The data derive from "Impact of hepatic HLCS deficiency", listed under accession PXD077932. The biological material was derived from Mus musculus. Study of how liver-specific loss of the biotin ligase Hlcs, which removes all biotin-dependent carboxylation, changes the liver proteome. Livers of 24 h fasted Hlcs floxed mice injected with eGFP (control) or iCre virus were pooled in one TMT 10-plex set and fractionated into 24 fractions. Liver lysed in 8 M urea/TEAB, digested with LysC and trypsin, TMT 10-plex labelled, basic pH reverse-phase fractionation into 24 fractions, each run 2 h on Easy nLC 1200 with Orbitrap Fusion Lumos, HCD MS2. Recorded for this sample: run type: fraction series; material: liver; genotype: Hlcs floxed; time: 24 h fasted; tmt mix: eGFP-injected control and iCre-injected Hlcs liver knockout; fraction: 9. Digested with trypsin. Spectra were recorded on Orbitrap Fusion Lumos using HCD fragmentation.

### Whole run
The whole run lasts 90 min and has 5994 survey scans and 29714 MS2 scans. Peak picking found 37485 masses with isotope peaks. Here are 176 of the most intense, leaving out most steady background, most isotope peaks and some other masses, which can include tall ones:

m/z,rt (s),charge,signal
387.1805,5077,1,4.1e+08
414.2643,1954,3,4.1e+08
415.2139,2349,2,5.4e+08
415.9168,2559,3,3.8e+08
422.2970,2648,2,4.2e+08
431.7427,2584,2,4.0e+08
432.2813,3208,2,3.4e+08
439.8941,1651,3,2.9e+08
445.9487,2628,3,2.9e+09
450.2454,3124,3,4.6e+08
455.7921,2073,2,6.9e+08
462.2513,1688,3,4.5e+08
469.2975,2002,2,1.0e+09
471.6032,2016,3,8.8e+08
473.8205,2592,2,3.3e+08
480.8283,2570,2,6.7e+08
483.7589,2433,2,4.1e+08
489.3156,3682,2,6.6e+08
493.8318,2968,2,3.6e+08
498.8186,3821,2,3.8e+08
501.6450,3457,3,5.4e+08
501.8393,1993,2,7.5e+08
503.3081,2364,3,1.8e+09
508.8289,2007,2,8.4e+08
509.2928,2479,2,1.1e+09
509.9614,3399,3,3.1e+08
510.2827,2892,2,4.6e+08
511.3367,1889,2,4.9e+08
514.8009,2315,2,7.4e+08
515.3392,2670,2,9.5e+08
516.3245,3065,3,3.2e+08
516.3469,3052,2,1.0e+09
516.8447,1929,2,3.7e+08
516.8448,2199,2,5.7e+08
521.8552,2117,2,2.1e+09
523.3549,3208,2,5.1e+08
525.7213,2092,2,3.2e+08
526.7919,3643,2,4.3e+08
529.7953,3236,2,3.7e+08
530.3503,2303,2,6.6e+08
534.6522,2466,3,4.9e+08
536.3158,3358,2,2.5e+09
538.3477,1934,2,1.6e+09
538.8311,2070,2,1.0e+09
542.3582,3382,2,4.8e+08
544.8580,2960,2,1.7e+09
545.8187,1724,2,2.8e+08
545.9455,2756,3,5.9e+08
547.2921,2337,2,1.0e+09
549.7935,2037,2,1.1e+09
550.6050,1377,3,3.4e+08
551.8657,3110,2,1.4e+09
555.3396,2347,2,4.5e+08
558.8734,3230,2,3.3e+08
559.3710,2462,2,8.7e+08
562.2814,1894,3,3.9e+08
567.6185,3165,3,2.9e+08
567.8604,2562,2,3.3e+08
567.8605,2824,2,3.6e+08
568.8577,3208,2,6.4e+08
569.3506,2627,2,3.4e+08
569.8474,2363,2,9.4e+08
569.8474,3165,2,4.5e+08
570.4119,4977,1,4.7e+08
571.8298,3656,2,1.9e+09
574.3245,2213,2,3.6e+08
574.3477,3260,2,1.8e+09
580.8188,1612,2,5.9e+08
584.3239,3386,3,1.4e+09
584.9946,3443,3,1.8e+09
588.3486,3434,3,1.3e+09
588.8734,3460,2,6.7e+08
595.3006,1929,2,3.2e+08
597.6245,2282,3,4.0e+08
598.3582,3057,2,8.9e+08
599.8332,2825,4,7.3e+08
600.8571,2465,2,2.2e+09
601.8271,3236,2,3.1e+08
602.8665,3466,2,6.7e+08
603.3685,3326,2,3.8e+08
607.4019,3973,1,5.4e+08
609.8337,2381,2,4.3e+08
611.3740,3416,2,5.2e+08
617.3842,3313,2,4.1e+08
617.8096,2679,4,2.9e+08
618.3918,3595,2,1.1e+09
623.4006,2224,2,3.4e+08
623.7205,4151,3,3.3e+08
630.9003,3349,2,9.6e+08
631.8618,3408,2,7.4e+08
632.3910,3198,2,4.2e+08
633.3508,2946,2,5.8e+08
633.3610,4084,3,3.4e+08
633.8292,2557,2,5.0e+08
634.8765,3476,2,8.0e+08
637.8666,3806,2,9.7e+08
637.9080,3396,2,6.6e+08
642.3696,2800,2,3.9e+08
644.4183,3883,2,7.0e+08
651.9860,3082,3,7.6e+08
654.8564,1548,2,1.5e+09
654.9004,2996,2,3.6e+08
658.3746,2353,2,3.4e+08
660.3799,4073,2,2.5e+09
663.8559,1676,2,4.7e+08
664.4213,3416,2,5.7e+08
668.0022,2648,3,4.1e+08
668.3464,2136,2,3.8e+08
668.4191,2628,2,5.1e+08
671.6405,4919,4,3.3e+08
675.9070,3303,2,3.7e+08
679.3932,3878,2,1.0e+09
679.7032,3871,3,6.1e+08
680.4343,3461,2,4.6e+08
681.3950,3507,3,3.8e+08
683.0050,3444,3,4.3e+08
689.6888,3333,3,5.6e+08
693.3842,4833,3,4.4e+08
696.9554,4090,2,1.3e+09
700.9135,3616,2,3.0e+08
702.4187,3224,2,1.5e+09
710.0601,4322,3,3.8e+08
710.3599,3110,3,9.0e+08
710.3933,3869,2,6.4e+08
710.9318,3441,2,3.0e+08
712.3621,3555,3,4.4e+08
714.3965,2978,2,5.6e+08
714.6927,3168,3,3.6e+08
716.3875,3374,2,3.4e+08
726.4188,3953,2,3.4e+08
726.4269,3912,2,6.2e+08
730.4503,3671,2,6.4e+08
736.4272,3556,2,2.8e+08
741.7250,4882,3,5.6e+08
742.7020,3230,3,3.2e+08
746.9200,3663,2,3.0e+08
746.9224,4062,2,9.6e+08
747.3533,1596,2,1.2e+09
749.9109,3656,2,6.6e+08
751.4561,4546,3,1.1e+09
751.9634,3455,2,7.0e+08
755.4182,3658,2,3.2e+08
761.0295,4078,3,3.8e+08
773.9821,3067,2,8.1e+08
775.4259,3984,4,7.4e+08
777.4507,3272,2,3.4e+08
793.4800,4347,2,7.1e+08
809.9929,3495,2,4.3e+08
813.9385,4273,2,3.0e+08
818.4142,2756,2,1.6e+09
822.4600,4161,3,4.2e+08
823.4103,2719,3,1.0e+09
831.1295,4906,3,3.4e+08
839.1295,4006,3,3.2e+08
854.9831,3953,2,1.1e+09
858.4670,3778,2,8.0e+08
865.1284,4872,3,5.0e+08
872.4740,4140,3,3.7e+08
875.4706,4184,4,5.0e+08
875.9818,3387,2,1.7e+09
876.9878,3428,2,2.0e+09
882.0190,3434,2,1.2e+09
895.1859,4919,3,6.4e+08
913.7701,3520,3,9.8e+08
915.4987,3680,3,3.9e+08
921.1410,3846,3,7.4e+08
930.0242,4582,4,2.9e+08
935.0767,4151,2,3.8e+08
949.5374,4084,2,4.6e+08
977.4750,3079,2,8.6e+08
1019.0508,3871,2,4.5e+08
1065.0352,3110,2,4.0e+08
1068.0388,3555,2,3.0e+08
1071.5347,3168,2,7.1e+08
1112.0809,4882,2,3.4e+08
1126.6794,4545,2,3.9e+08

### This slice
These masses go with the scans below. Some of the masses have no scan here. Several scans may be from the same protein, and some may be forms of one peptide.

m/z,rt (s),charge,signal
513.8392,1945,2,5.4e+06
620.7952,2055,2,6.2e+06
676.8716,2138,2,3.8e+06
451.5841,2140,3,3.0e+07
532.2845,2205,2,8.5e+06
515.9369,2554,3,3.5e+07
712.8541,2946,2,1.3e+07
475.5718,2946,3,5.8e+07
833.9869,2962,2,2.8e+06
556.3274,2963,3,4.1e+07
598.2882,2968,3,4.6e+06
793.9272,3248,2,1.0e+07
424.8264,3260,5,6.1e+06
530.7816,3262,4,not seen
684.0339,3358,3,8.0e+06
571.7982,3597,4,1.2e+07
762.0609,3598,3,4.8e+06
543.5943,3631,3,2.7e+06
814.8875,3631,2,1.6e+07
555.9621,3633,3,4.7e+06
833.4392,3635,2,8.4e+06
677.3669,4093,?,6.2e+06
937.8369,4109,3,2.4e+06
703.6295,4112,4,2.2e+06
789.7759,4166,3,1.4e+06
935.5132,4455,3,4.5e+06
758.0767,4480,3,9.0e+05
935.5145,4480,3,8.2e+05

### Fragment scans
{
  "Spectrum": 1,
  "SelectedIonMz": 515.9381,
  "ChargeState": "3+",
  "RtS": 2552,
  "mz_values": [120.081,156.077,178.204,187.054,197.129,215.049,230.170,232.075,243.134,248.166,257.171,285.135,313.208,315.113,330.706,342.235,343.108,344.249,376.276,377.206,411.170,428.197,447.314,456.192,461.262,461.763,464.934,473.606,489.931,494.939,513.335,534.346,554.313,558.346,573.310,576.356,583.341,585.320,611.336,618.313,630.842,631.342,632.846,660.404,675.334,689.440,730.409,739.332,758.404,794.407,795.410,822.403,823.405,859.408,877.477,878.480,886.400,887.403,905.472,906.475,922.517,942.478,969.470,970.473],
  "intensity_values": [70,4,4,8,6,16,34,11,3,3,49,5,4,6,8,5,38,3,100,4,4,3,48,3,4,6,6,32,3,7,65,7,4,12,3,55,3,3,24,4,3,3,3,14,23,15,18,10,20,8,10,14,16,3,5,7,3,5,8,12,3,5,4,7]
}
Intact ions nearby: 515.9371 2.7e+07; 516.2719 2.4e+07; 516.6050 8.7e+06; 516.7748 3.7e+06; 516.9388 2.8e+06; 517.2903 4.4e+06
Call: (tmt)-M(ox)M(ox)TGGFFHK(tmt) (confidence 99%)
Protein: 4-aminobutyrate aminotransferase, mitochondrial (Abat, P61922)
Interpreted peaks: 120.08 is immonium F, 230.17 is cleaved tag, 257.17 is y2^2, 330.71 is y3^2, 376.28 is y1, 377.21 is b1, 461.26 is y6^2, 513.34 is y2, 618.31 is b4-CH4SO, 660.40 is y3, 675.33 is b5-CH4SO, 739.33 is b5, 822.40 is b6-CH4SO, 886.40 is b6, 969.47 is b7-CH4SO

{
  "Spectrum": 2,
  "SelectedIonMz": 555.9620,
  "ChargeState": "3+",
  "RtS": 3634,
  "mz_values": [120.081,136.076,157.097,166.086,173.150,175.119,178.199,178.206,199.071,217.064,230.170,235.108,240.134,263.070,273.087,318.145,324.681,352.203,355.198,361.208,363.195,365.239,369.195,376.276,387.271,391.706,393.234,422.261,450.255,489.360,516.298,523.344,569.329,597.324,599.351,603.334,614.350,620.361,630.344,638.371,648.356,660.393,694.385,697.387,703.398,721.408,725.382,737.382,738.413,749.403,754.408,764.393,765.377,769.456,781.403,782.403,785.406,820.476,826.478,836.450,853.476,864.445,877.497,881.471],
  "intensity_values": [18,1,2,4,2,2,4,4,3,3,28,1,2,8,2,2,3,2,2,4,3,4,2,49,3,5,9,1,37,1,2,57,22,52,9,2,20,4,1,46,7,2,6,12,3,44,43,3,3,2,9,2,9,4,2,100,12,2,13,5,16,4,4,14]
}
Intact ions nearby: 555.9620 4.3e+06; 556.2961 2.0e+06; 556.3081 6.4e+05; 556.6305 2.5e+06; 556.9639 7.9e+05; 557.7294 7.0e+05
Call: (tmt)-YGFQGVM(ox)DFK(tmt) (confidence 99%)
Protein: Phytanoyl-CoA dioxygenase, peroxisomal (Phyh, O35386)
Interpreted peaks: 120.08 is immonium F, 136.08 is immonium Y, 157.10 is int GV, 230.17 is cleaved tag, 263.07 is int M(ox)D, 365.24 is a1, 376.28 is y1, 393.23 is b1, 422.26 is a2, 450.26 is b2, 523.34 is y2, 569.33 is a3, 597.32 is b3, 620.36 is y3-H2O, 638.37 is y3, 697.39 is a4, 721.41 is y4-CH4SO, 725.38 is b4, 754.41 is a5, 764.39 is b5-H2O, 765.38 is b5-NH3, 782.40 is b5, 785.41 is y4, 820.48 is y5-CH4SO, 853.48 is a6, 864.45 is b6-NH3, 877.50 is y6-CH4SO, 881.47 is b6

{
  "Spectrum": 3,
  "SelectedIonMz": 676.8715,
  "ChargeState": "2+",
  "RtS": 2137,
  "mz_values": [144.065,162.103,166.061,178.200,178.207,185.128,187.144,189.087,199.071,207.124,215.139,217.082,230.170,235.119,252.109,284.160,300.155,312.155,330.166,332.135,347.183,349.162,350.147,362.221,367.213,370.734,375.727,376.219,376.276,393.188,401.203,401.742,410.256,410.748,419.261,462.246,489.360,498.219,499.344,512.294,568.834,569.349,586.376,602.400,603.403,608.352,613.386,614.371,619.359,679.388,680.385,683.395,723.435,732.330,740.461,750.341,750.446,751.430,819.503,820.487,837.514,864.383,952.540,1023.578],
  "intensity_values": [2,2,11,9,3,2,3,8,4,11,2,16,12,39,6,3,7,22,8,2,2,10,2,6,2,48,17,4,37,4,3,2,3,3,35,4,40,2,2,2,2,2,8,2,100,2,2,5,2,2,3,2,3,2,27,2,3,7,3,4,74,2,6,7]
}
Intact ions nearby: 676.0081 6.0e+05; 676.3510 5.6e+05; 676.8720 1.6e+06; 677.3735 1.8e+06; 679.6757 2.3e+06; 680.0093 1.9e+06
Call: DTIADPHNLK(tmt) (confidence 99%)
Protein: Oxaloacetate tautomerase Fahd2a, mitochondrial (Fahd2a, Q3TC72)
Interpreted peaks: 185.13 is int IA, 187.14 is int TI-CO, 189.09 is a2, 199.07 is b2-H2O, 207.12 is int PH-CO, 215.14 is int TI, 217.08 is b2, 230.17 is cleaved tag, 235.12 is int PH, 252.11 is int HN, 300.16 is int IAD, 312.16 is b3-H2O, 330.17 is b3, 349.16 is int PHN, 350.15 is int DPH, 376.28 is y1, 401.20 is b4, 410.75 is y5-NH3^2, 419.26 is y5^2, 462.25 is int PHNL, 489.36 is y2, 498.22 is b5-H2O, 512.29 is y7^2, 568.83 is y8^2, 586.38 is y3-NH3, 603.40 is y3, 619.36 is y9^2, 723.44 is y4-NH3, 732.33 is b7-H2O, 740.46 is y4, 750.34 is b7, 820.49 is y5-NH3, 837.51 is y5, 864.38 is b8, 952.54 is y6, 1023.58 is y7

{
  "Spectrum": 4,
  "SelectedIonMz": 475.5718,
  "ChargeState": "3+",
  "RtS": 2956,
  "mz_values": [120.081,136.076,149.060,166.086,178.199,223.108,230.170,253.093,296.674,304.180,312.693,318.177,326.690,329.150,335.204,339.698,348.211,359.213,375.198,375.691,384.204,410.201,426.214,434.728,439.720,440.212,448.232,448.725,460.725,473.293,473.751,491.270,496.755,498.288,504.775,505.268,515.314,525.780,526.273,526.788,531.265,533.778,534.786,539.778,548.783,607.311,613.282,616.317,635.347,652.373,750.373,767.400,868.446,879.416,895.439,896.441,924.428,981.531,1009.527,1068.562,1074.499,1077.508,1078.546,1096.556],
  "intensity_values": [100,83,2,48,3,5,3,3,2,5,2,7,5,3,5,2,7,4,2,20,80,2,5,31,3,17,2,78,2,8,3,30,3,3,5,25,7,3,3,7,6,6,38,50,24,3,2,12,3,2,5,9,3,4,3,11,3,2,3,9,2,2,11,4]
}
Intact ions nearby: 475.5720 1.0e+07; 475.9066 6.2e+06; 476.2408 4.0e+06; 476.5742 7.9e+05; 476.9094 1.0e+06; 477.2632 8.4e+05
Call: (tmt)-ERHDELSYF (confidence 99%)
Protein: Cystatin-B (Cstb, Q62426)
Interpreted peaks: 120.08 is immonium F, 136.08 is immonium Y, 166.09 is y1, 230.17 is cleaved tag, 253.09 is int HD, 318.18 is b3-NH3^2, 326.69 is b3^2, 329.15 is y2, 359.21 is b1, 375.20 is b4-H2O^2, 375.69 is b4-NH3^2, 384.20 is b4^2, 439.72 is b5-H2O^2, 440.21 is b5-NH3^2, 448.73 is b5^2, 496.76 is b6-NH3^2, 498.29 is b2-NH3, 505.27 is b6^2, 515.31 is b2, 539.78 is b7-H2O^2, 548.78 is b7^2, 635.35 is b3-NH3, 652.37 is b3, 750.37 is b4-NH3, 767.40 is b4, 868.45 is a5, 879.42 is b5-NH3, 896.44 is b5, 981.53 is a6, 1009.53 is b6, 1068.56 is a7, 1078.55 is b7-H2O, 1096.56 is b7

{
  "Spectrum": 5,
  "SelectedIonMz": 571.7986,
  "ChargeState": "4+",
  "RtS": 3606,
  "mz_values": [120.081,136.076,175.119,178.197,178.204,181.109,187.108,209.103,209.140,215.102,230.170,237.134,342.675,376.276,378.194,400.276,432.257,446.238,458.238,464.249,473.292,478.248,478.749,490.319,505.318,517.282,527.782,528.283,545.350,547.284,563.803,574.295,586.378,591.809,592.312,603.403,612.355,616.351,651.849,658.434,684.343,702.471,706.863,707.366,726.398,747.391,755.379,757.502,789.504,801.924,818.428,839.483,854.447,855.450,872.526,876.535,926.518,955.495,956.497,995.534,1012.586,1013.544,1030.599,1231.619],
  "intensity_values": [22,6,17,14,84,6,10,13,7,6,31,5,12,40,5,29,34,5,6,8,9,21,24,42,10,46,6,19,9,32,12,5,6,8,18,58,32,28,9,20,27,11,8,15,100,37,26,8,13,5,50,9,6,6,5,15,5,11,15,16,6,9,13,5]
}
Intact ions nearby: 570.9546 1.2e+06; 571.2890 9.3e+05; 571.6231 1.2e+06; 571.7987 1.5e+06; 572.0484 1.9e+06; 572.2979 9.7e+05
Call: (tmt)-ATDVMAHVAGFTVAHDVSAR (confidence 99%)
Protein: Oxaloacetate tautomerase Fahd2a, mitochondrial (Fahd2a, Q3TC72)
Interpreted peaks: 120.08 is immonium F, 175.12 is y1, 230.17 is cleaved tag, 342.68 is y6^2, 378.19 is y7^2, 432.26 is y4, 478.25 is b7^2, 478.75 is b7^2 M+1, 517.28 is b3, 527.78 is b8^2, 547.28 is y5, 591.81 is b10^2, 616.35 is b4, 684.34 is y6, 706.86 is b12-H2O^2, 747.39 is b5, 755.38 is y7, 818.43 is b6, 854.45 is y8, 955.50 is b7

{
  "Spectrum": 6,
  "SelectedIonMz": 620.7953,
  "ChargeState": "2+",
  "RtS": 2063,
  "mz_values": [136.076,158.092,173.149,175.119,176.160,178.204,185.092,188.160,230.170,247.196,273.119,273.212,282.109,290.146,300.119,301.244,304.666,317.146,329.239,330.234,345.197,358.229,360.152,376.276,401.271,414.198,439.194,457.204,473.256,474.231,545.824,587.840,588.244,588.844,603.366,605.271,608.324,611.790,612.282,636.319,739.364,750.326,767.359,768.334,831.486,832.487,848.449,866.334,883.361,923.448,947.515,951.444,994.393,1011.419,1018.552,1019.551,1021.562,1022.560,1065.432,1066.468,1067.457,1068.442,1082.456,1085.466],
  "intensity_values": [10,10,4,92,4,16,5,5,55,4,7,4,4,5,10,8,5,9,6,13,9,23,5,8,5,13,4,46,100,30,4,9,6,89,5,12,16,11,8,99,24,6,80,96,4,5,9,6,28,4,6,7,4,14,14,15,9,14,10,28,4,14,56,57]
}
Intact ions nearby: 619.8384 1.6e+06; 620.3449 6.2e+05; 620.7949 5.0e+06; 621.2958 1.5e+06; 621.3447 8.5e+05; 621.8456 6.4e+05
Call: (tmt)-QDYMPSDR (confidence 99%)
Protein: Phytanoyl-CoA dioxygenase, peroxisomal (Phyh, O35386)
Interpreted peaks: 136.08 is immonium Y, 158.09 is y1-NH3, 175.12 is y1, 185.09 is int PS, 230.17 is cleaved tag, 273.12 is y2-NH3, 282.11 is int PSD-H2O, 290.15 is y2, 300.12 is int PSD, 330.23 is a1, 358.23 is b1, 360.15 is y3-NH3, 457.20 is y4-NH3, 473.26 is b2, 474.23 is y4, 588.24 is y5-NH3, 605.27 is y5, 608.32 is a3, 611.79 is precursor-H2O^2, 612.28 is precursor-NH3^2, 636.32 is b3, 739.36 is a4, 750.33 is b4-NH3, 767.36 is b4, 768.33 is y6, 866.33 is y7-NH3, 883.36 is y7, 923.45 is a6, 951.44 is b6, 1066.47 is b7

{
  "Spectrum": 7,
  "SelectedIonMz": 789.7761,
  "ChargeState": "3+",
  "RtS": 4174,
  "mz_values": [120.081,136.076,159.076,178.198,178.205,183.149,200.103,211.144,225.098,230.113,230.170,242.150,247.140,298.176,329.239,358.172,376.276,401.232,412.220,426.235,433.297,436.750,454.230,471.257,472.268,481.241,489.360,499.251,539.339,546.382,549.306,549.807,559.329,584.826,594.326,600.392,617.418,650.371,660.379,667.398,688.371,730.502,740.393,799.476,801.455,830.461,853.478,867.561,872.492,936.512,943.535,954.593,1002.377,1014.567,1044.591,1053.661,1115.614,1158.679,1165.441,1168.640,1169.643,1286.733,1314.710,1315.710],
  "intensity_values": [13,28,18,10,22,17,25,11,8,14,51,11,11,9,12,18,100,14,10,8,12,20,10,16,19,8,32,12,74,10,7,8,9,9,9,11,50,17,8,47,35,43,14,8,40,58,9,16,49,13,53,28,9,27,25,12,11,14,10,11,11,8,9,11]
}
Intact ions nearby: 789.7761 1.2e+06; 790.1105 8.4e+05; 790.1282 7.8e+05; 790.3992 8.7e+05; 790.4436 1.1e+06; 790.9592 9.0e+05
Call: SAAQLPLSNSLQLTLYQYK(tmt) (confidence 99%)
Protein: Prostaglandin E synthase 2 (Ptges2, Q8BWM0)
Interpreted peaks: 136.08 is immonium Y, 159.08 is b2, 230.11 is b3, 230.17 is cleaved tag, 298.18 is int PLS, 358.17 is b4, 376.28 is y1, 412.22 is int PLSN, 454.23 is b5-NH3, 471.26 is b5, 499.25 is int PLSNS, 539.34 is y2, 650.37 is y3-NH3, 667.40 is y3, 830.46 is y4, 1044.59 is y6

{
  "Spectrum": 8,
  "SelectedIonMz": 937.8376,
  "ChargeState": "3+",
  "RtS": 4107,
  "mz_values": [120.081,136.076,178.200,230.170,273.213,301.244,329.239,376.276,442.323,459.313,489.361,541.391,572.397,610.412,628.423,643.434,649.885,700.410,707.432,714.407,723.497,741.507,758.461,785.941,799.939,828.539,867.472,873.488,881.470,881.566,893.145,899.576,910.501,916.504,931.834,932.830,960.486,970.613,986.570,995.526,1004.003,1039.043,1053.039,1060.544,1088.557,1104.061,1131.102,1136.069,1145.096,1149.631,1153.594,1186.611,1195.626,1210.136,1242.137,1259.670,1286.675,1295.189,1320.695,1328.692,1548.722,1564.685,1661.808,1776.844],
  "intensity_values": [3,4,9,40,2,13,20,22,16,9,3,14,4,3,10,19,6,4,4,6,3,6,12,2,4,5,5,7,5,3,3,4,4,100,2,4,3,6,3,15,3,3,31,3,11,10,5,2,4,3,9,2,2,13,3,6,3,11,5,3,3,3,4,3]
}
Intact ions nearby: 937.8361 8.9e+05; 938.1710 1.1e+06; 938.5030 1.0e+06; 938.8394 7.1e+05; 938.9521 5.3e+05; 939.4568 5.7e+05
Call: (tmt)-VLVSLSAAGRDEGNYLDDALM(ox)K(tmt) (confidence 99%)
Protein: Annexin A4 (Anxa4, P97429)
Interpreted peaks: 136.08 is immonium Y, 230.17 is cleaved tag, 301.24 is a1, 329.24 is b1, 376.28 is y1, 442.32 is b2, 459.31 is y2-CH4SO, 541.39 is b3, 572.40 is y3-CH4SO, 610.41 is b4-H2O, 628.42 is b4, 643.43 is y4-CH4SO, 649.89 is b11^2, 707.43 is y4, 714.41 is b12^2, 723.50 is b5-H2O, 741.51 is b5, 758.46 is y5-CH4SO, 799.94 is b14^2, 828.54 is b6, 873.49 is y6-CH4SO, 881.47 is b15^2, 881.57 is b7-H2O, 899.58 is b7, 916.50 is precursor-CH4SO^3, 931.83 is precursor-H2O^3, 970.61 is b8, 986.57 is y7-CH4SO, 995.53 is b17^2, 1053.04 is b18^2, 1088.56 is b19^2, 1104.06 is y19-CH4SO^2, 1136.07 is y19^2, 1145.10 is b20^2, 1149.63 is y8-CH4SO, 1195.63 is y8-H2O, 1210.14 is y21-CH4SO^2, 1242.14 is y21^2, 1320.70 is y10-CH4SO

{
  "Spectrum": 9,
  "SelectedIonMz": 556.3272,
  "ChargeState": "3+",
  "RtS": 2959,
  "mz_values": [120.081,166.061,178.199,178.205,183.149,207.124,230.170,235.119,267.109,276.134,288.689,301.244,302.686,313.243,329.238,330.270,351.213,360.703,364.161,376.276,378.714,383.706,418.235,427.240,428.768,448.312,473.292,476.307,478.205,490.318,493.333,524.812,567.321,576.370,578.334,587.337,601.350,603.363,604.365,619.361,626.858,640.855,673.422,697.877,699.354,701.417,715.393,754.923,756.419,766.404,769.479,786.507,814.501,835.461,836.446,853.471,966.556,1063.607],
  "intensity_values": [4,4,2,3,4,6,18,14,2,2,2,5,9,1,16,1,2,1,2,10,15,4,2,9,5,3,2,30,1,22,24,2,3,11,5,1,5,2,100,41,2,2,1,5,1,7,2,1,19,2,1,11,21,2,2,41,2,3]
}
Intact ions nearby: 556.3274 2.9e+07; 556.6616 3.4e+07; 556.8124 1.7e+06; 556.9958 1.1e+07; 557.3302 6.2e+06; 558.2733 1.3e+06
Call: (tmt)-VFQPLPHENK(tmt) (confidence 99%)
Protein: Cystatin-B (Cstb, Q62426)
Interpreted peaks: 120.08 is immonium F, 207.12 is int PH-CO, 230.17 is cleaved tag, 235.12 is int PH, 267.11 is int HE, 276.13 is int FQ, 301.24 is a1, 329.24 is b1, 364.16 is int PHE, 376.28 is y1, 378.71 is y4^2, 418.24 is y5-H2O^2, 427.24 is y5^2, 448.31 is a2, 473.29 is y2-NH3, 476.31 is b2, 478.21 is int PHEN, 490.32 is y2, 524.81 is b7^2, 576.37 is a3, 587.34 is b3-NH3, 601.35 is y3-H2O, 604.37 is b3, 619.36 is y3, 673.42 is a4, 701.42 is b4, 756.42 is y4, 786.51 is a5, 814.50 is b5, 835.46 is y5-H2O, 836.45 is y5-NH3, 853.47 is y5, 966.56 is y6, 1063.61 is y7

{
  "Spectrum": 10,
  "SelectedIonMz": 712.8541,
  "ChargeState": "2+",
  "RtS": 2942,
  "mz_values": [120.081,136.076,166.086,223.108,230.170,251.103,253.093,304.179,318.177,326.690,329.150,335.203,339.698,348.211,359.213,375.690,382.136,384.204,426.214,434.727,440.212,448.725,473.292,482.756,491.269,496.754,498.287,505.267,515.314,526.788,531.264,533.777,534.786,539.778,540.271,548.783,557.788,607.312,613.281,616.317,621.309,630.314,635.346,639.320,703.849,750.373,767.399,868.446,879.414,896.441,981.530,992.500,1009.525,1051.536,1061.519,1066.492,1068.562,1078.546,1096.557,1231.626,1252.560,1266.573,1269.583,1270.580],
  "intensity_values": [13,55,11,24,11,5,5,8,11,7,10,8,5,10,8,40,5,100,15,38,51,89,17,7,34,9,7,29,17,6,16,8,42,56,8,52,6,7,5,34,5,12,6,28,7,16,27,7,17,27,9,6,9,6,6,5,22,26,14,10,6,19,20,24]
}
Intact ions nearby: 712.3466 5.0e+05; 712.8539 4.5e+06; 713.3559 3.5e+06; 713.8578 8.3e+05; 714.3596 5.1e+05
The same neutral mass as scan 4, in a different charge state and at about the same time. Shared peaks include that scan's b5, b5^2, b6, b6^2, b7, b7^2, y1 and y2.
Call: (tmt)-ERHDELSYF (confidence 99%)
Protein: Cystatin-B (Cstb, Q62426)
Interpreted peaks: 120.08 is immonium F, 136.08 is immonium Y, 166.09 is y1, 223.11 is int SY-CO, 230.17 is cleaved tag, 251.10 is int SY, 253.09 is int HD, 329.15 is y2, 359.21 is b1, 375.69 is b4-NH3^2, 382.14 is int HDE, 384.20 is b4^2, 440.21 is b5-NH3^2, 448.73 is b5^2, 496.75 is b6-NH3^2, 498.29 is b2-NH3, 505.27 is b6^2, 515.31 is b2, 539.78 is b7-H2O^2, 540.27 is b7-NH3^2, 548.78 is b7^2, 621.31 is b8-H2O^2, 630.31 is b8^2, 635.35 is b3-NH3, 703.85 is precursor-H2O^2, 750.37 is b4-NH3, 767.40 is b4, 868.45 is a5, 879.41 is b5-NH3, 896.44 is b5, 981.53 is a6, 992.50 is b6-NH3, 1009.53 is b6, 1066.49 is y8, 1068.56 is a7, 1078.55 is b7-H2O, 1096.56 is b7

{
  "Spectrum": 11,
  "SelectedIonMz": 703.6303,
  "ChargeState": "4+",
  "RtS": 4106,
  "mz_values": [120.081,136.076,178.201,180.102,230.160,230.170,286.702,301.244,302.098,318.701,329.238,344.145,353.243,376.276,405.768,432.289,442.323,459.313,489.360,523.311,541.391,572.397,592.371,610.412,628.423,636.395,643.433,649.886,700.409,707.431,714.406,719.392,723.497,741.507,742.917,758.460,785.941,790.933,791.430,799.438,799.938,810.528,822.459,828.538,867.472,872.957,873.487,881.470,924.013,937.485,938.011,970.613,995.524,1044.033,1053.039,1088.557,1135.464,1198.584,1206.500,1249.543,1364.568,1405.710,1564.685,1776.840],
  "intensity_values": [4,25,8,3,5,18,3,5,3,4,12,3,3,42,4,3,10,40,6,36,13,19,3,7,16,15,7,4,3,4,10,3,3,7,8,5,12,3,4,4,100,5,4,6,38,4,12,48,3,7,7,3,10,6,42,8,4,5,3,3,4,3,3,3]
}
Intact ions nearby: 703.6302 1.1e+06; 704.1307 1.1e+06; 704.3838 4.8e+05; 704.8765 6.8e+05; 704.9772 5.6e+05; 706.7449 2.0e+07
The same neutral mass as scan 8, in a different charge state and at about the same time. Recurring here: that scan's b12^2, b14^2, b15^2, b17^2, b18^2, b19^2, y1 and y4.
Call: (tmt)-VLVSLSAAGRDEGNYLDDALM(ox)K(tmt) (confidence 99%)
Protein: Annexin A4 (Anxa4, P97429)
Interpreted peaks: 136.08 is immonium Y, 230.17 is cleaved tag, 286.70 is y3-CH4SO^2, 301.24 is a1, 302.10 is int DEG, 318.70 is y3^2, 329.24 is b1, 344.15 is int LDD, 376.28 is y1, 442.32 is b2, 459.31 is y2-CH4SO, 523.31 is y2, 541.39 is b3, 572.40 is y3-CH4SO, 592.37 is b10^2, 610.41 is b4-H2O, 628.42 is b4, 636.40 is y3, 643.43 is y4-CH4SO, 649.89 is b11^2, 707.43 is y4, 714.41 is b12^2, 723.50 is b5-H2O, 741.51 is b5, 742.92 is b13^2, 758.46 is y5-CH4SO, 790.93 is b14-H2O^2, 791.43 is b14-NH3^2, 799.94 is b14^2, 810.53 is b6-H2O, 822.46 is y5, 828.54 is b6, 872.96 is b15-NH3^2, 873.49 is y6-CH4SO, 881.47 is b15^2, 937.49 is y6, 938.01 is b16^2, 970.61 is b8, 995.52 is b17^2, 1044.03 is b18-H2O^2, 1053.04 is b18^2, 1088.56 is b19^2

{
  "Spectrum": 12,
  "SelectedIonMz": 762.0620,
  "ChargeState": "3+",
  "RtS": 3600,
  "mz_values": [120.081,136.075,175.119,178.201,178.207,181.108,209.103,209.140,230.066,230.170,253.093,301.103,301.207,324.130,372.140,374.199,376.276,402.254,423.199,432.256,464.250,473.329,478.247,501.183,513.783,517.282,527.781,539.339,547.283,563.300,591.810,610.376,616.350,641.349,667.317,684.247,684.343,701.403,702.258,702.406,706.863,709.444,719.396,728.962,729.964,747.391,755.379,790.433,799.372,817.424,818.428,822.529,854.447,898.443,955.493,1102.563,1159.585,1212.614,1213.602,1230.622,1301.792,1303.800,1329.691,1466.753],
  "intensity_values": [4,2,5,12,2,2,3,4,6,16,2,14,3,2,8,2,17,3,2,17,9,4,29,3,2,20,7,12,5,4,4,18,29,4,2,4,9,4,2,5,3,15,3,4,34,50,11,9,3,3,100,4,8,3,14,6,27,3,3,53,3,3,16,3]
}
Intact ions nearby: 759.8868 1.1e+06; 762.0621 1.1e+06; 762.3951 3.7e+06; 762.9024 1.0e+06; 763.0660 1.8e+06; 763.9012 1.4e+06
The same neutral mass as scan 5, in a different charge state and at about the same time. Shared peaks include scan 5's b8^2, b10^2, y1, y4, y5, y6, y7 and y8.
Call: (tmt)-ATDVMAHVAGFTVAHDVSAR (confidence 99%)
Protein: Oxaloacetate tautomerase Fahd2a, mitochondrial (Fahd2a, Q3TC72)
Interpreted peaks: 120.08 is immonium F, 175.12 is y1, 181.11 is int AH-CO, 209.10 is int AH, 230.17 is cleaved tag, 253.09 is int HD, 301.21 is b1, 324.13 is int AHD, 402.25 is b2, 423.20 is int VAHD, 432.26 is y4, 478.25 is b7^2, 517.28 is b3, 527.78 is b8^2, 547.28 is y5, 563.30 is b9^2, 591.81 is b10^2, 616.35 is b4, 667.32 is y6-NH3, 684.34 is y6, 706.86 is b12-H2O^2, 719.40 is a5, 747.39 is b5, 755.38 is y7, 790.43 is a6, 818.43 is b6, 854.45 is y8, 955.49 is b7, 1102.56 is y10, 1159.59 is y11, 1212.61 is y12-H2O, 1213.60 is y12-NH3, 1230.62 is y12, 1329.69 is b11, 1466.75 is y14

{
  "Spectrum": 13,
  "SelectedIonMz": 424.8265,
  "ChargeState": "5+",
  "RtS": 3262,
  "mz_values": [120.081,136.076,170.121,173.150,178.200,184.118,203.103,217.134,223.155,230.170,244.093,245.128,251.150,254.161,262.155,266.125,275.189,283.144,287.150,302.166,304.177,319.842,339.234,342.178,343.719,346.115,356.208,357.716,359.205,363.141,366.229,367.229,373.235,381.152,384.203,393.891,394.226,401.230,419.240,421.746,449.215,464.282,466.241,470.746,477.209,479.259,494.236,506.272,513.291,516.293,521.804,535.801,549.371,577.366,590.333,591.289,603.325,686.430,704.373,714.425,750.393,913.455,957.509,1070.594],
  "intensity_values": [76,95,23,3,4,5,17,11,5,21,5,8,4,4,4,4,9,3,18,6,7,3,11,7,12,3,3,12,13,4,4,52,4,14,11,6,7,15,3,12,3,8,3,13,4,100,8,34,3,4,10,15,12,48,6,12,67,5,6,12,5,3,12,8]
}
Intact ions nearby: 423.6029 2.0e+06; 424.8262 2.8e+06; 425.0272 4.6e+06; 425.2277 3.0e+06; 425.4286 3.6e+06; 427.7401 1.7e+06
Call: (tmt)-HPLHQDLHYFPFRPS (confidence 99%)
Protein: Phytanoyl-CoA dioxygenase, peroxisomal (Phyh, O35386)
Interpreted peaks: 120.08 is immonium F, 136.08 is immonium Y, 184.12 is b1^2, 203.10 is y2, 223.16 is int LH-CO, 230.17 is cleaved tag, 244.09 is int QD, 245.13 is y4-NH3^2, 251.15 is int LH, 254.16 is int RP, 266.13 is int HQ, 302.17 is y5^2, 304.18 is int FR, 319.84 is b6^3, 339.23 is a1, 342.18 is y3-NH3, 357.72 is b4^2, 359.21 is y3, 367.23 is b1, 381.15 is int HQD, 401.23 is int PFR, 421.75 is b5^2, 464.28 is b2, 470.75 is b6-NH3^2, 479.26 is b6^2, 494.24 is int LHQD, 506.27 is y4, 535.80 is b7^2, 549.37 is a3, 577.37 is b3, 591.29 is int PLHQD, 603.33 is y5, 686.43 is a4, 704.37 is int PLHQDL, 714.43 is b4, 750.39 is y6, 913.46 is y7, 957.51 is b6, 1070.59 is b7

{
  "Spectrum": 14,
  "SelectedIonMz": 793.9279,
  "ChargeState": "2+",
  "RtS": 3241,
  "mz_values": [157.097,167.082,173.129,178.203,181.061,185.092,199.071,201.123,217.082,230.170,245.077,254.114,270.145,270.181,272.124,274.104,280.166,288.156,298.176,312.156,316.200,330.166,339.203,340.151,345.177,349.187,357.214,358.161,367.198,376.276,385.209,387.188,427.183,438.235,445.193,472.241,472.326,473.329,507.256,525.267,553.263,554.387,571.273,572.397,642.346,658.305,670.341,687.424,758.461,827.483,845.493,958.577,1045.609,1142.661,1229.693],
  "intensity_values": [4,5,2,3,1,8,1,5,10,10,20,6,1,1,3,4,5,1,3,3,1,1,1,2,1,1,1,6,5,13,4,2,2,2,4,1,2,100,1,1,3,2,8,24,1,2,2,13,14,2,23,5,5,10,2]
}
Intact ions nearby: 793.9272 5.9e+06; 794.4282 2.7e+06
Call: DEISPSLSADVPK(tmt) (confidence 99%)
Protein: Ethanolamine kinase 2 (Etnk2, A7MCT6)
Interpreted peaks: 157.10 is int SP-CO, 167.08 is int SP-H2O, 173.13 is int IS-CO, 185.09 is int SP, 201.12 is int IS, 217.08 is a2, 230.17 is cleaved tag, 245.08 is b2, 254.11 is int SPS-H2O, 270.15 is int SLS-H2O, 272.12 is int SPS, 274.10 is int SAD, 280.17 is int ISP-H2O, 288.16 is int SLS, 298.18 is int ISP, 312.16 is int DVP, 330.17 is a3, 340.15 is b3-H2O, 358.16 is b3, 376.28 is y1, 385.21 is int ISPS, 387.19 is int LSAD, 427.18 is b4-H2O, 445.19 is b4, 473.33 is y2, 554.39 is y3-H2O, 571.27 is int PSLSAD, 572.40 is y3, 687.42 is y4, 758.46 is y5, 827.48 is y6-H2O, 845.49 is y6, 958.58 is y7, 1045.61 is y8, 1142.66 is y9, 1229.69 is y10

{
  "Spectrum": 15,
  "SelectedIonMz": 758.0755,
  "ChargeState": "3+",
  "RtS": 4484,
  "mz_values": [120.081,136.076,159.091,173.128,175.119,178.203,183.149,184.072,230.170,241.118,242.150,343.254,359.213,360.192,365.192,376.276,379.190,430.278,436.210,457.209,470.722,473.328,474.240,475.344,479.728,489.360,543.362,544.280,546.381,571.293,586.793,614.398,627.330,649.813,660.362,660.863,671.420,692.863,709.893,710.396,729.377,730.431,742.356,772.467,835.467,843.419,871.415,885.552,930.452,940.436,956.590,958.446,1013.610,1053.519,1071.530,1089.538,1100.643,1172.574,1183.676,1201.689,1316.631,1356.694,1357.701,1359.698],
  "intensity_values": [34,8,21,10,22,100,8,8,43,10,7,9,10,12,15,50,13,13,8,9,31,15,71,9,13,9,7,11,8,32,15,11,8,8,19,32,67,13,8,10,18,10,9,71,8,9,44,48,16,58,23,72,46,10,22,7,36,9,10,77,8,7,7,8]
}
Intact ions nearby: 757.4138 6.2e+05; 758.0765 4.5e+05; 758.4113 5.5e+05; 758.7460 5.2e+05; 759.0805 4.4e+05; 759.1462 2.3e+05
Call: (tmt)-EDPWNSITSGALTGAILAAR (confidence 99%)
Protein: Mitochondrial import inner membrane translocase subunit Tim17-A (Timm17a, Q9Z0V8)
Interpreted peaks: 159.09 is immonium W, 175.12 is y1, 230.17 is cleaved tag, 242.15 is int GAL, 359.21 is b1, 430.28 is y4, 474.24 is b2, 543.36 is y5, 571.29 is b3, 614.40 is y6, 671.42 is y7, 772.47 is y8, 843.42 is a5, 871.42 is b5, 885.55 is y9, 930.45 is a6, 940.44 is b6-H2O, 956.59 is y10, 958.45 is b6, 1013.61 is y11, 1053.52 is b7-H2O, 1071.53 is b7, 1100.64 is y12, 1172.57 is b8, 1183.68 is y13-H2O, 1201.69 is y13, 1316.63 is b10

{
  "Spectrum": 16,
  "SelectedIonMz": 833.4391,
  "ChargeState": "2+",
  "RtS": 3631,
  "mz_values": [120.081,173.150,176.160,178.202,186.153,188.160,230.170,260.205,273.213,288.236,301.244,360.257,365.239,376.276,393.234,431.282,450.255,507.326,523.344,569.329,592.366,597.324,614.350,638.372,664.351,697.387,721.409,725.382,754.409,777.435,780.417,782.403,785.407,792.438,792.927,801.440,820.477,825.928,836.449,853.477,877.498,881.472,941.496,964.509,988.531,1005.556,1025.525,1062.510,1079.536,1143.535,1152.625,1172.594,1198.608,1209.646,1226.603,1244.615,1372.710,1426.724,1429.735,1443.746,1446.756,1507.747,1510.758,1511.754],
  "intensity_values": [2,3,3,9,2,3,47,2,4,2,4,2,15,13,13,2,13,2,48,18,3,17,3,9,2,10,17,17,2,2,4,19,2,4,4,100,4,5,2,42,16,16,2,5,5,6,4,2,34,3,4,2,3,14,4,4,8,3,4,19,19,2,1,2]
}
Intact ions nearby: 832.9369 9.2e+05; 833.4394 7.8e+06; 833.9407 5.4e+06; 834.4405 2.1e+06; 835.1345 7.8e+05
Same neutral mass as scan 2, in a different charge state and at about the same time. Recurring here: scan 2's b3, b4, b5, b6, y1, y2, y3 and y4.
Call: (tmt)-YGFQGVM(ox)DFK(tmt) (confidence 99%)
Protein: Phytanoyl-CoA dioxygenase, peroxisomal (Phyh, O35386)
Interpreted peaks: 120.08 is immonium F, 230.17 is cleaved tag, 365.24 is a1, 376.28 is y1, 393.23 is b1, 450.26 is b2, 523.34 is y2, 569.33 is a3, 597.32 is b3, 638.37 is y3, 697.39 is a4, 721.41 is y4-CH4SO, 725.38 is b4, 754.41 is a5, 782.40 is b5, 785.41 is y4, 801.44 is precursor-CH4SO^2, 820.48 is y5-CH4SO, 853.48 is a6, 877.50 is y6-CH4SO, 881.47 is b6, 941.50 is y6, 964.51 is b7-CH4SO, 1005.56 is y7-CH4SO, 1079.54 is b8-CH4SO, 1143.54 is b8, 1152.63 is y8-CH4SO, 1198.61 is y8-H2O, 1209.65 is y9-CH4SO, 1226.60 is b9-CH4SO

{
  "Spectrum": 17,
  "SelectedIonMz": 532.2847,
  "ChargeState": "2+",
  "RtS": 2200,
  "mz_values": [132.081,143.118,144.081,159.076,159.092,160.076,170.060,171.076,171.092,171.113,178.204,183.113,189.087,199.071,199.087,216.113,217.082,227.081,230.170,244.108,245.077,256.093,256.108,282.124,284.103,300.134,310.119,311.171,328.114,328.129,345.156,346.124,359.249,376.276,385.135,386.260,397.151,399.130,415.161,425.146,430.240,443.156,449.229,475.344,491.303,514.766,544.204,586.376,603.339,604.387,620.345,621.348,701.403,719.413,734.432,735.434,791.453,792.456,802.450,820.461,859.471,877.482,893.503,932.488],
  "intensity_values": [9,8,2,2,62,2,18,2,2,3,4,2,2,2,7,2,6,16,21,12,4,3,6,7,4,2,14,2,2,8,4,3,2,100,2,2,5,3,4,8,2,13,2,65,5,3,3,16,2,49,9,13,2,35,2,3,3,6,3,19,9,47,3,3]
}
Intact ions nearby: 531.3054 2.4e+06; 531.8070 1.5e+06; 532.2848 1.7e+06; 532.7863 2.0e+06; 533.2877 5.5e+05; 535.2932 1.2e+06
Call: WGTDEVK(tmt) (confidence 99%)
Protein: Annexin A4 (Anxa4, P97429)
Interpreted peaks: 159.08 is int GT, 159.09 is immonium W, 189.09 is int TD-CO, 199.07 is int TD-H2O, 216.11 is a2, 217.08 is int TD, 230.17 is cleaved tag, 244.11 is b2, 245.08 is int DE, 328.11 is int TDE-H2O, 345.16 is b3, 346.12 is int TDE, 359.25 is y1-NH3, 376.28 is y1, 430.24 is y6-H2O^2, 475.34 is y2, 586.38 is y3-H2O, 604.39 is y3, 701.40 is y4-H2O, 719.41 is y4, 802.45 is y5-H2O, 820.46 is y5, 859.47 is y6-H2O, 877.48 is y6

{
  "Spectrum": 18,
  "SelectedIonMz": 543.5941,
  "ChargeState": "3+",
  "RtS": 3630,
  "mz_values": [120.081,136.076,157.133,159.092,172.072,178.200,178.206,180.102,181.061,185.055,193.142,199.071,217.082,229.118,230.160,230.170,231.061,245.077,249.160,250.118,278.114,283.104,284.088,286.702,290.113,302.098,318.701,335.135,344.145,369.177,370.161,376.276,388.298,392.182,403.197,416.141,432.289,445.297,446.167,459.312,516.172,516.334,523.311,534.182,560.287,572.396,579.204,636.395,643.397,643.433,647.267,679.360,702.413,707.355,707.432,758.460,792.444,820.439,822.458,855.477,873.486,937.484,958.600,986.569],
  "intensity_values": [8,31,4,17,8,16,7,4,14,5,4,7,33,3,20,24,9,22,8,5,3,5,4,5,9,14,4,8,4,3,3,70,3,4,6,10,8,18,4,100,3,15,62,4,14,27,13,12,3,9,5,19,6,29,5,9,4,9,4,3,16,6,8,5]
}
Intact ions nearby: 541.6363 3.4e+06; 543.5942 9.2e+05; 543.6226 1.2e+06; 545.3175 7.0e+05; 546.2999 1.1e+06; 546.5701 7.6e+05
Compared with scan 11, the neutral mass is about 1182.73 Da lighter. The peaks in common include scan 11's y1, y2, y3, y3^2, y4, y5 and y6.
Call: DEGNYLDDALM(ox)K(tmt) (confidence 99%)
Protein: Annexin A4 (Anxa4, P97429)
Interpreted peaks: 136.08 is immonium Y, 217.08 is a2, 230.17 is cleaved tag, 245.08 is b2, 284.09 is b3-H2O, 286.70 is y3-CH4SO^2, 302.10 is b3, 318.70 is y3^2, 335.14 is int GNY, 344.15 is int LDD, 376.28 is y1, 392.18 is int YLD, 416.14 is b4, 459.31 is y2-CH4SO, 523.31 is y2, 572.40 is y3-CH4SO, 579.20 is b5, 636.40 is y3, 643.43 is y4-CH4SO, 707.43 is y4, 758.46 is y5-CH4SO, 822.46 is y5, 873.49 is y6-CH4SO, 937.48 is y6, 986.57 is y7-CH4SO

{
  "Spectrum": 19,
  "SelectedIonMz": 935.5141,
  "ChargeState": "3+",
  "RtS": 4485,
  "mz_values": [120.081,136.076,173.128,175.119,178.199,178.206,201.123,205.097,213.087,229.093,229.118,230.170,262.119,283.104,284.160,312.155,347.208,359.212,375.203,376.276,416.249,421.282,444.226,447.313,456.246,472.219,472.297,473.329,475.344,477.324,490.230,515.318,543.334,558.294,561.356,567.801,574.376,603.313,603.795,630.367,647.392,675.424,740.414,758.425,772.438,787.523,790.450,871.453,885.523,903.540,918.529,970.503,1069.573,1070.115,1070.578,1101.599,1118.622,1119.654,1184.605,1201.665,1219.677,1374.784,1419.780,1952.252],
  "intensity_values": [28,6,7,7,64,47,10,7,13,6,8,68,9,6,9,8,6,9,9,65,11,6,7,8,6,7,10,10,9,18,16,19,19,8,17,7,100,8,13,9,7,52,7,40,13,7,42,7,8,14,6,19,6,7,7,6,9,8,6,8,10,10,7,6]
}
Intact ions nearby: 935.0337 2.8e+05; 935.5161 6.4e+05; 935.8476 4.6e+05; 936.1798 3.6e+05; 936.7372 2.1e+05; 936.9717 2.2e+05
Call: FGGIDILVNNASAISLTNTLDTPTK(tmt) (confidence 99%)
Protein: Hydroxysteroid dehydrogenase-like protein 2 (Hsdl2, Q2TPA8)
Interpreted peaks: 120.08 is immonium F, 173.13 is int IS-CO, 201.12 is int IS, 205.10 is b2, 229.09 is int NN, 229.12 is int ID, 230.17 is cleaved tag, 262.12 is b3, 347.21 is a4, 375.20 is b4, 376.28 is y1, 472.22 is b5-H2O, 477.32 is y2, 490.23 is b5, 574.38 is y3, 603.31 is b6, 675.42 is y4, 758.43 is y12-NH3^2, 772.44 is y5-H2O, 790.45 is y5, 885.52 is y6-H2O, 903.54 is y6, 1118.62 is y8, 1184.61 is b12-NH3, 1201.67 is y9-H2O, 1219.68 is y9, 1419.78 is y11

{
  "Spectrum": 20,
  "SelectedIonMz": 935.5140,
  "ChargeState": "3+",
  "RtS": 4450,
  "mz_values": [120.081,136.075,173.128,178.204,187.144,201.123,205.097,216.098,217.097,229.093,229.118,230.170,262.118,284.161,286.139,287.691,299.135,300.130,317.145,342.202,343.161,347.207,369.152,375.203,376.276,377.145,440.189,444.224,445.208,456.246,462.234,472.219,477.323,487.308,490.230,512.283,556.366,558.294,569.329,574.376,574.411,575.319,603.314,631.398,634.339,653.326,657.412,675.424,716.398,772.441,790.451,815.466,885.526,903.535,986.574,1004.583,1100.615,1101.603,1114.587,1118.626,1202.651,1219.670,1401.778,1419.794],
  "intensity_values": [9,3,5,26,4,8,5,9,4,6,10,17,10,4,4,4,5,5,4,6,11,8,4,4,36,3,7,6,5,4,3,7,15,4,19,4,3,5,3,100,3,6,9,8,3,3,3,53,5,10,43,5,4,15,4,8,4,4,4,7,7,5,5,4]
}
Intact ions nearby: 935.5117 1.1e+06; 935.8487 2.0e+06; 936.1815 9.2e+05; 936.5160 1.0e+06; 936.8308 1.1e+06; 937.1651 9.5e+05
Same precursor as scan 19. Recurring here: scan 19's y2, y3, y4, y5, y6, y8, y9 and y11.
Call: FGGIDILVNNASAISLTNTLDTPTK(tmt) (confidence 99%)
Protein: Hydroxysteroid dehydrogenase-like protein 2 (Hsdl2, Q2TPA8)
Interpreted peaks: 120.08 is immonium F, 173.13 is int IS-CO, 201.12 is int IS, 205.10 is b2, 216.10 is int TN, 229.09 is int NN, 229.12 is int ID, 230.17 is cleaved tag, 262.12 is b3, 286.14 is int GID, 287.69 is y3^2, 299.14 is int TNT-H2O, 300.13 is int NNA, 317.15 is int TNT, 342.20 is int IDI, 343.16 is int GGID, 347.21 is a4, 375.20 is b4, 376.28 is y1, 462.23 is a5, 472.22 is b5-H2O, 477.32 is y2, 490.23 is b5, 556.37 is y3-H2O, 574.38 is y3, 575.32 is a6, 603.31 is b6, 657.41 is y4-H2O, 675.42 is y4, 716.40 is b7, 772.44 is y5-H2O, 790.45 is y5, 815.47 is b8, 885.53 is y6-H2O, 903.54 is y6, 986.57 is y7-H2O, 1004.58 is y7, 1100.62 is y8-H2O, 1101.60 is y19^2, 1114.59 is b11, 1118.63 is y8, 1202.65 is y9-NH3, 1219.67 is y9, 1401.78 is y11-H2O, 1419.79 is y11

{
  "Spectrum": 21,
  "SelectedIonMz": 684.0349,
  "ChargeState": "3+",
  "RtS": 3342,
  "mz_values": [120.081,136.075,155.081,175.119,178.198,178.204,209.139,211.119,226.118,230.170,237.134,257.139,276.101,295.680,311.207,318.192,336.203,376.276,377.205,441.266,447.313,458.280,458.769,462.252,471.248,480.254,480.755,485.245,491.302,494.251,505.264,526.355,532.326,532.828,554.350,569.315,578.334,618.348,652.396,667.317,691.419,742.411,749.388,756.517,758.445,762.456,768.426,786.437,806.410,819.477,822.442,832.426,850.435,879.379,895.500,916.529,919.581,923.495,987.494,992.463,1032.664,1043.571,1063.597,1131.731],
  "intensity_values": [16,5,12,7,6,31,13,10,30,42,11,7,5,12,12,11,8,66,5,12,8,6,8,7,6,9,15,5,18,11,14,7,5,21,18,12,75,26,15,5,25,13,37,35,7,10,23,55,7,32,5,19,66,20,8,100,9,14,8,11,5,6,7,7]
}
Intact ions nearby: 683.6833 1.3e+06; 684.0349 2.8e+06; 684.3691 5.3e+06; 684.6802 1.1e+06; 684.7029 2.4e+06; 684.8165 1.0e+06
Call: (tmt)-M(ox)QIMTHFPGAISDK(tmt) (confidence 99%)
Protein: D-beta-hydroxybutyrate dehydrogenase, mitochondrial (Bdh1, Q80XN0)
Interpreted peaks: 120.08 is immonium F, 155.08 is int PG, 226.12 is int PGA, 230.17 is cleaved tag, 376.28 is y1, 377.21 is b1, 441.27 is b2-CH4SO, 458.77 is y7^2, 485.25 is b6-H2O^2, 491.30 is y2, 494.25 is b6^2, 505.26 is b2, 554.35 is b3-CH4SO, 578.33 is y3, 618.35 is b3, 691.42 is y4, 749.39 is b4, 762.46 is y5, 786.44 is b5-CH4SO, 819.48 is y6, 822.44 is a5, 832.43 is b5-H2O, 850.44 is b5, 916.53 is y7, 923.50 is b6-CH4SO, 987.49 is b6, 1063.60 is y8

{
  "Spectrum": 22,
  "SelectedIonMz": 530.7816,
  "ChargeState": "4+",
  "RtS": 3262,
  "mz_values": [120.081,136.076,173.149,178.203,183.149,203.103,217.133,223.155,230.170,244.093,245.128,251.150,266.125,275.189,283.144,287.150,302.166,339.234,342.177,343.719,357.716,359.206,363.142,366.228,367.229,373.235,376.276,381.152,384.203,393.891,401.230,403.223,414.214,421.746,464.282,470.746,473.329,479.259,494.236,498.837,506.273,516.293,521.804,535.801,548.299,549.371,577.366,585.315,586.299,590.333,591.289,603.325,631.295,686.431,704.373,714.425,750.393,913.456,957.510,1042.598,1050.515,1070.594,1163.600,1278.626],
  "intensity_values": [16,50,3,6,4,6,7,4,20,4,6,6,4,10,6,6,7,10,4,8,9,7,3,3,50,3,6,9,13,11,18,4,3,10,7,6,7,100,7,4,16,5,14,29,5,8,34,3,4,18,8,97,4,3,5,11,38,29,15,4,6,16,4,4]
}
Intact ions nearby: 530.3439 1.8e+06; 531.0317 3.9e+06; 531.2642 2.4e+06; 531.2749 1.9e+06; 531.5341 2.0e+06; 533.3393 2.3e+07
Same neutral mass as scan 13, at another charge and at about the same time. Shared peaks include that scan's b7^2, y2, y3, y4, y5, y5^2, y6 and y7.
Call: (tmt)-HPLHQDLHYFPFRPS (confidence 99%)
Protein: Phytanoyl-CoA dioxygenase, peroxisomal (Phyh, O35386)
Interpreted peaks: 120.08 is immonium F, 136.08 is immonium Y, 203.10 is y2, 223.16 is int LH-CO, 230.17 is cleaved tag, 244.09 is int QD, 245.13 is y4-NH3^2, 251.15 is int LH, 266.13 is int HQ, 302.17 is y5^2, 339.23 is a1, 342.18 is y3-NH3, 357.72 is b4^2, 359.21 is y3, 367.23 is b1, 381.15 is int HQD, 401.23 is int PFR, 403.22 is b8^3, 414.21 is int LHY, 421.75 is b5^2, 464.28 is b2, 470.75 is b6-NH3^2, 479.26 is b6^2, 494.24 is int LHQD, 506.27 is y4, 535.80 is b7^2, 548.30 is int FPFR, 549.37 is a3, 577.37 is b3, 585.32 is y5-H2O, 586.30 is y5-NH3, 591.29 is int PLHQD, 603.33 is y5, 686.43 is a4, 704.37 is int PLHQDL, 714.43 is b4, 750.39 is y6, 913.46 is y7, 957.51 is b6, 1042.60 is a7, 1050.52 is y8, 1070.59 is b7, 1163.60 is y9, 1278.63 is y10

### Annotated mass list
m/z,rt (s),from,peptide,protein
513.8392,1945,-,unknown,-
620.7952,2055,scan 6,(tmt)-QDYMPSDR,Phyh
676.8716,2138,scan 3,DTIADPHNLK(tmt),Fahd2a
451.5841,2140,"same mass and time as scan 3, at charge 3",DTIADPHNLK(tmt),Fahd2a
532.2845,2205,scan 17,WGTDEVK(tmt),Anxa4
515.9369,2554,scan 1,(tmt)-M(ox)M(ox)TGGFFHK(tmt),Abat
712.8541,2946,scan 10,(tmt)-ERHDELSYF,Cstb
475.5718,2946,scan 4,(tmt)-ERHDELSYF,Cstb
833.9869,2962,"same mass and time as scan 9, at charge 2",(tmt)-VFQPLPHENK(tmt),Cstb
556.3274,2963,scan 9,(tmt)-VFQPLPHENK(tmt),Cstb
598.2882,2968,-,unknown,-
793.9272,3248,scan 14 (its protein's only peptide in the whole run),DEISPSLSADVPK(tmt),Etnk2 (rests on one peptide)
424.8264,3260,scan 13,(tmt)-HPLHQDLHYFPFRPS,Phyh
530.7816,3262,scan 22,(tmt)-HPLHQDLHYFPFRPS,Phyh
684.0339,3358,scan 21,(tmt)-M(ox)QIMTHFPGAISDK(tmt),Bdh1
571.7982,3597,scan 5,(tmt)-ATDVMAHVAGFTVAHDVSAR,Fahd2a
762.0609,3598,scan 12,(tmt)-ATDVMAHVAGFTVAHDVSAR,Fahd2a
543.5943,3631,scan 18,DEGNYLDDALM(ox)K(tmt),Anxa4
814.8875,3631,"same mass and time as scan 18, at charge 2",DEGNYLDDALM(ox)K(tmt),Anxa4
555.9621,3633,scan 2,(tmt)-YGFQGVM(ox)DFK(tmt),Phyh
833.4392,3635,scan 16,(tmt)-YGFQGVM(ox)DFK(tmt),Phyh
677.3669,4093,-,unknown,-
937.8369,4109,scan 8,(tmt)-VLVSLSAAGRDEGNYLDDALM(ox)K(tmt),Anxa4
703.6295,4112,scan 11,(tmt)-VLVSLSAAGRDEGNYLDDALM(ox)K(tmt),Anxa4
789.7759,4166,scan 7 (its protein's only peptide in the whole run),SAAQLPLSNSLQLTLYQYK(tmt),Ptges2 (rests on one peptide)
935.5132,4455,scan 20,FGGIDILVNNASAISLTNTLDTPTK(tmt),Hsdl2
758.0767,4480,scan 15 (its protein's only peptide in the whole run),(tmt)-EDPWNSITSGALTGAILAAR,Timm17a (rests on one peptide)
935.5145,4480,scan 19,FGGIDILVNNASAISLTNTLDTPTK(tmt),Hsdl2

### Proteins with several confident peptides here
- Scans 2, 6, 13, 16 and 22: 3 peptides of Phytanoyl-CoA dioxygenase, peroxisomal (Phyh, O35386). These scans cover residues 109-116, 172-186 and 312-321 of its 338 residues.
- Scans 3, 5 and 12: 2 peptides of Oxaloacetate tautomerase Fahd2a, mitochondrial (Fahd2a, Q3TC72). These scans cover residues 175-194 and 224-233 of its 313 residues.
- Scans 4, 9 and 10: 2 peptides of Cystatin-B (Cstb, Q62426). These scans cover residues 69-78 and 90-98 of its 98 residues.
- Scans 8, 11, 17 and 18: 3 peptides of Annexin A4 (Anxa4, P97429). These scans cover residues 151-172 and 186-192 of its 319 residues.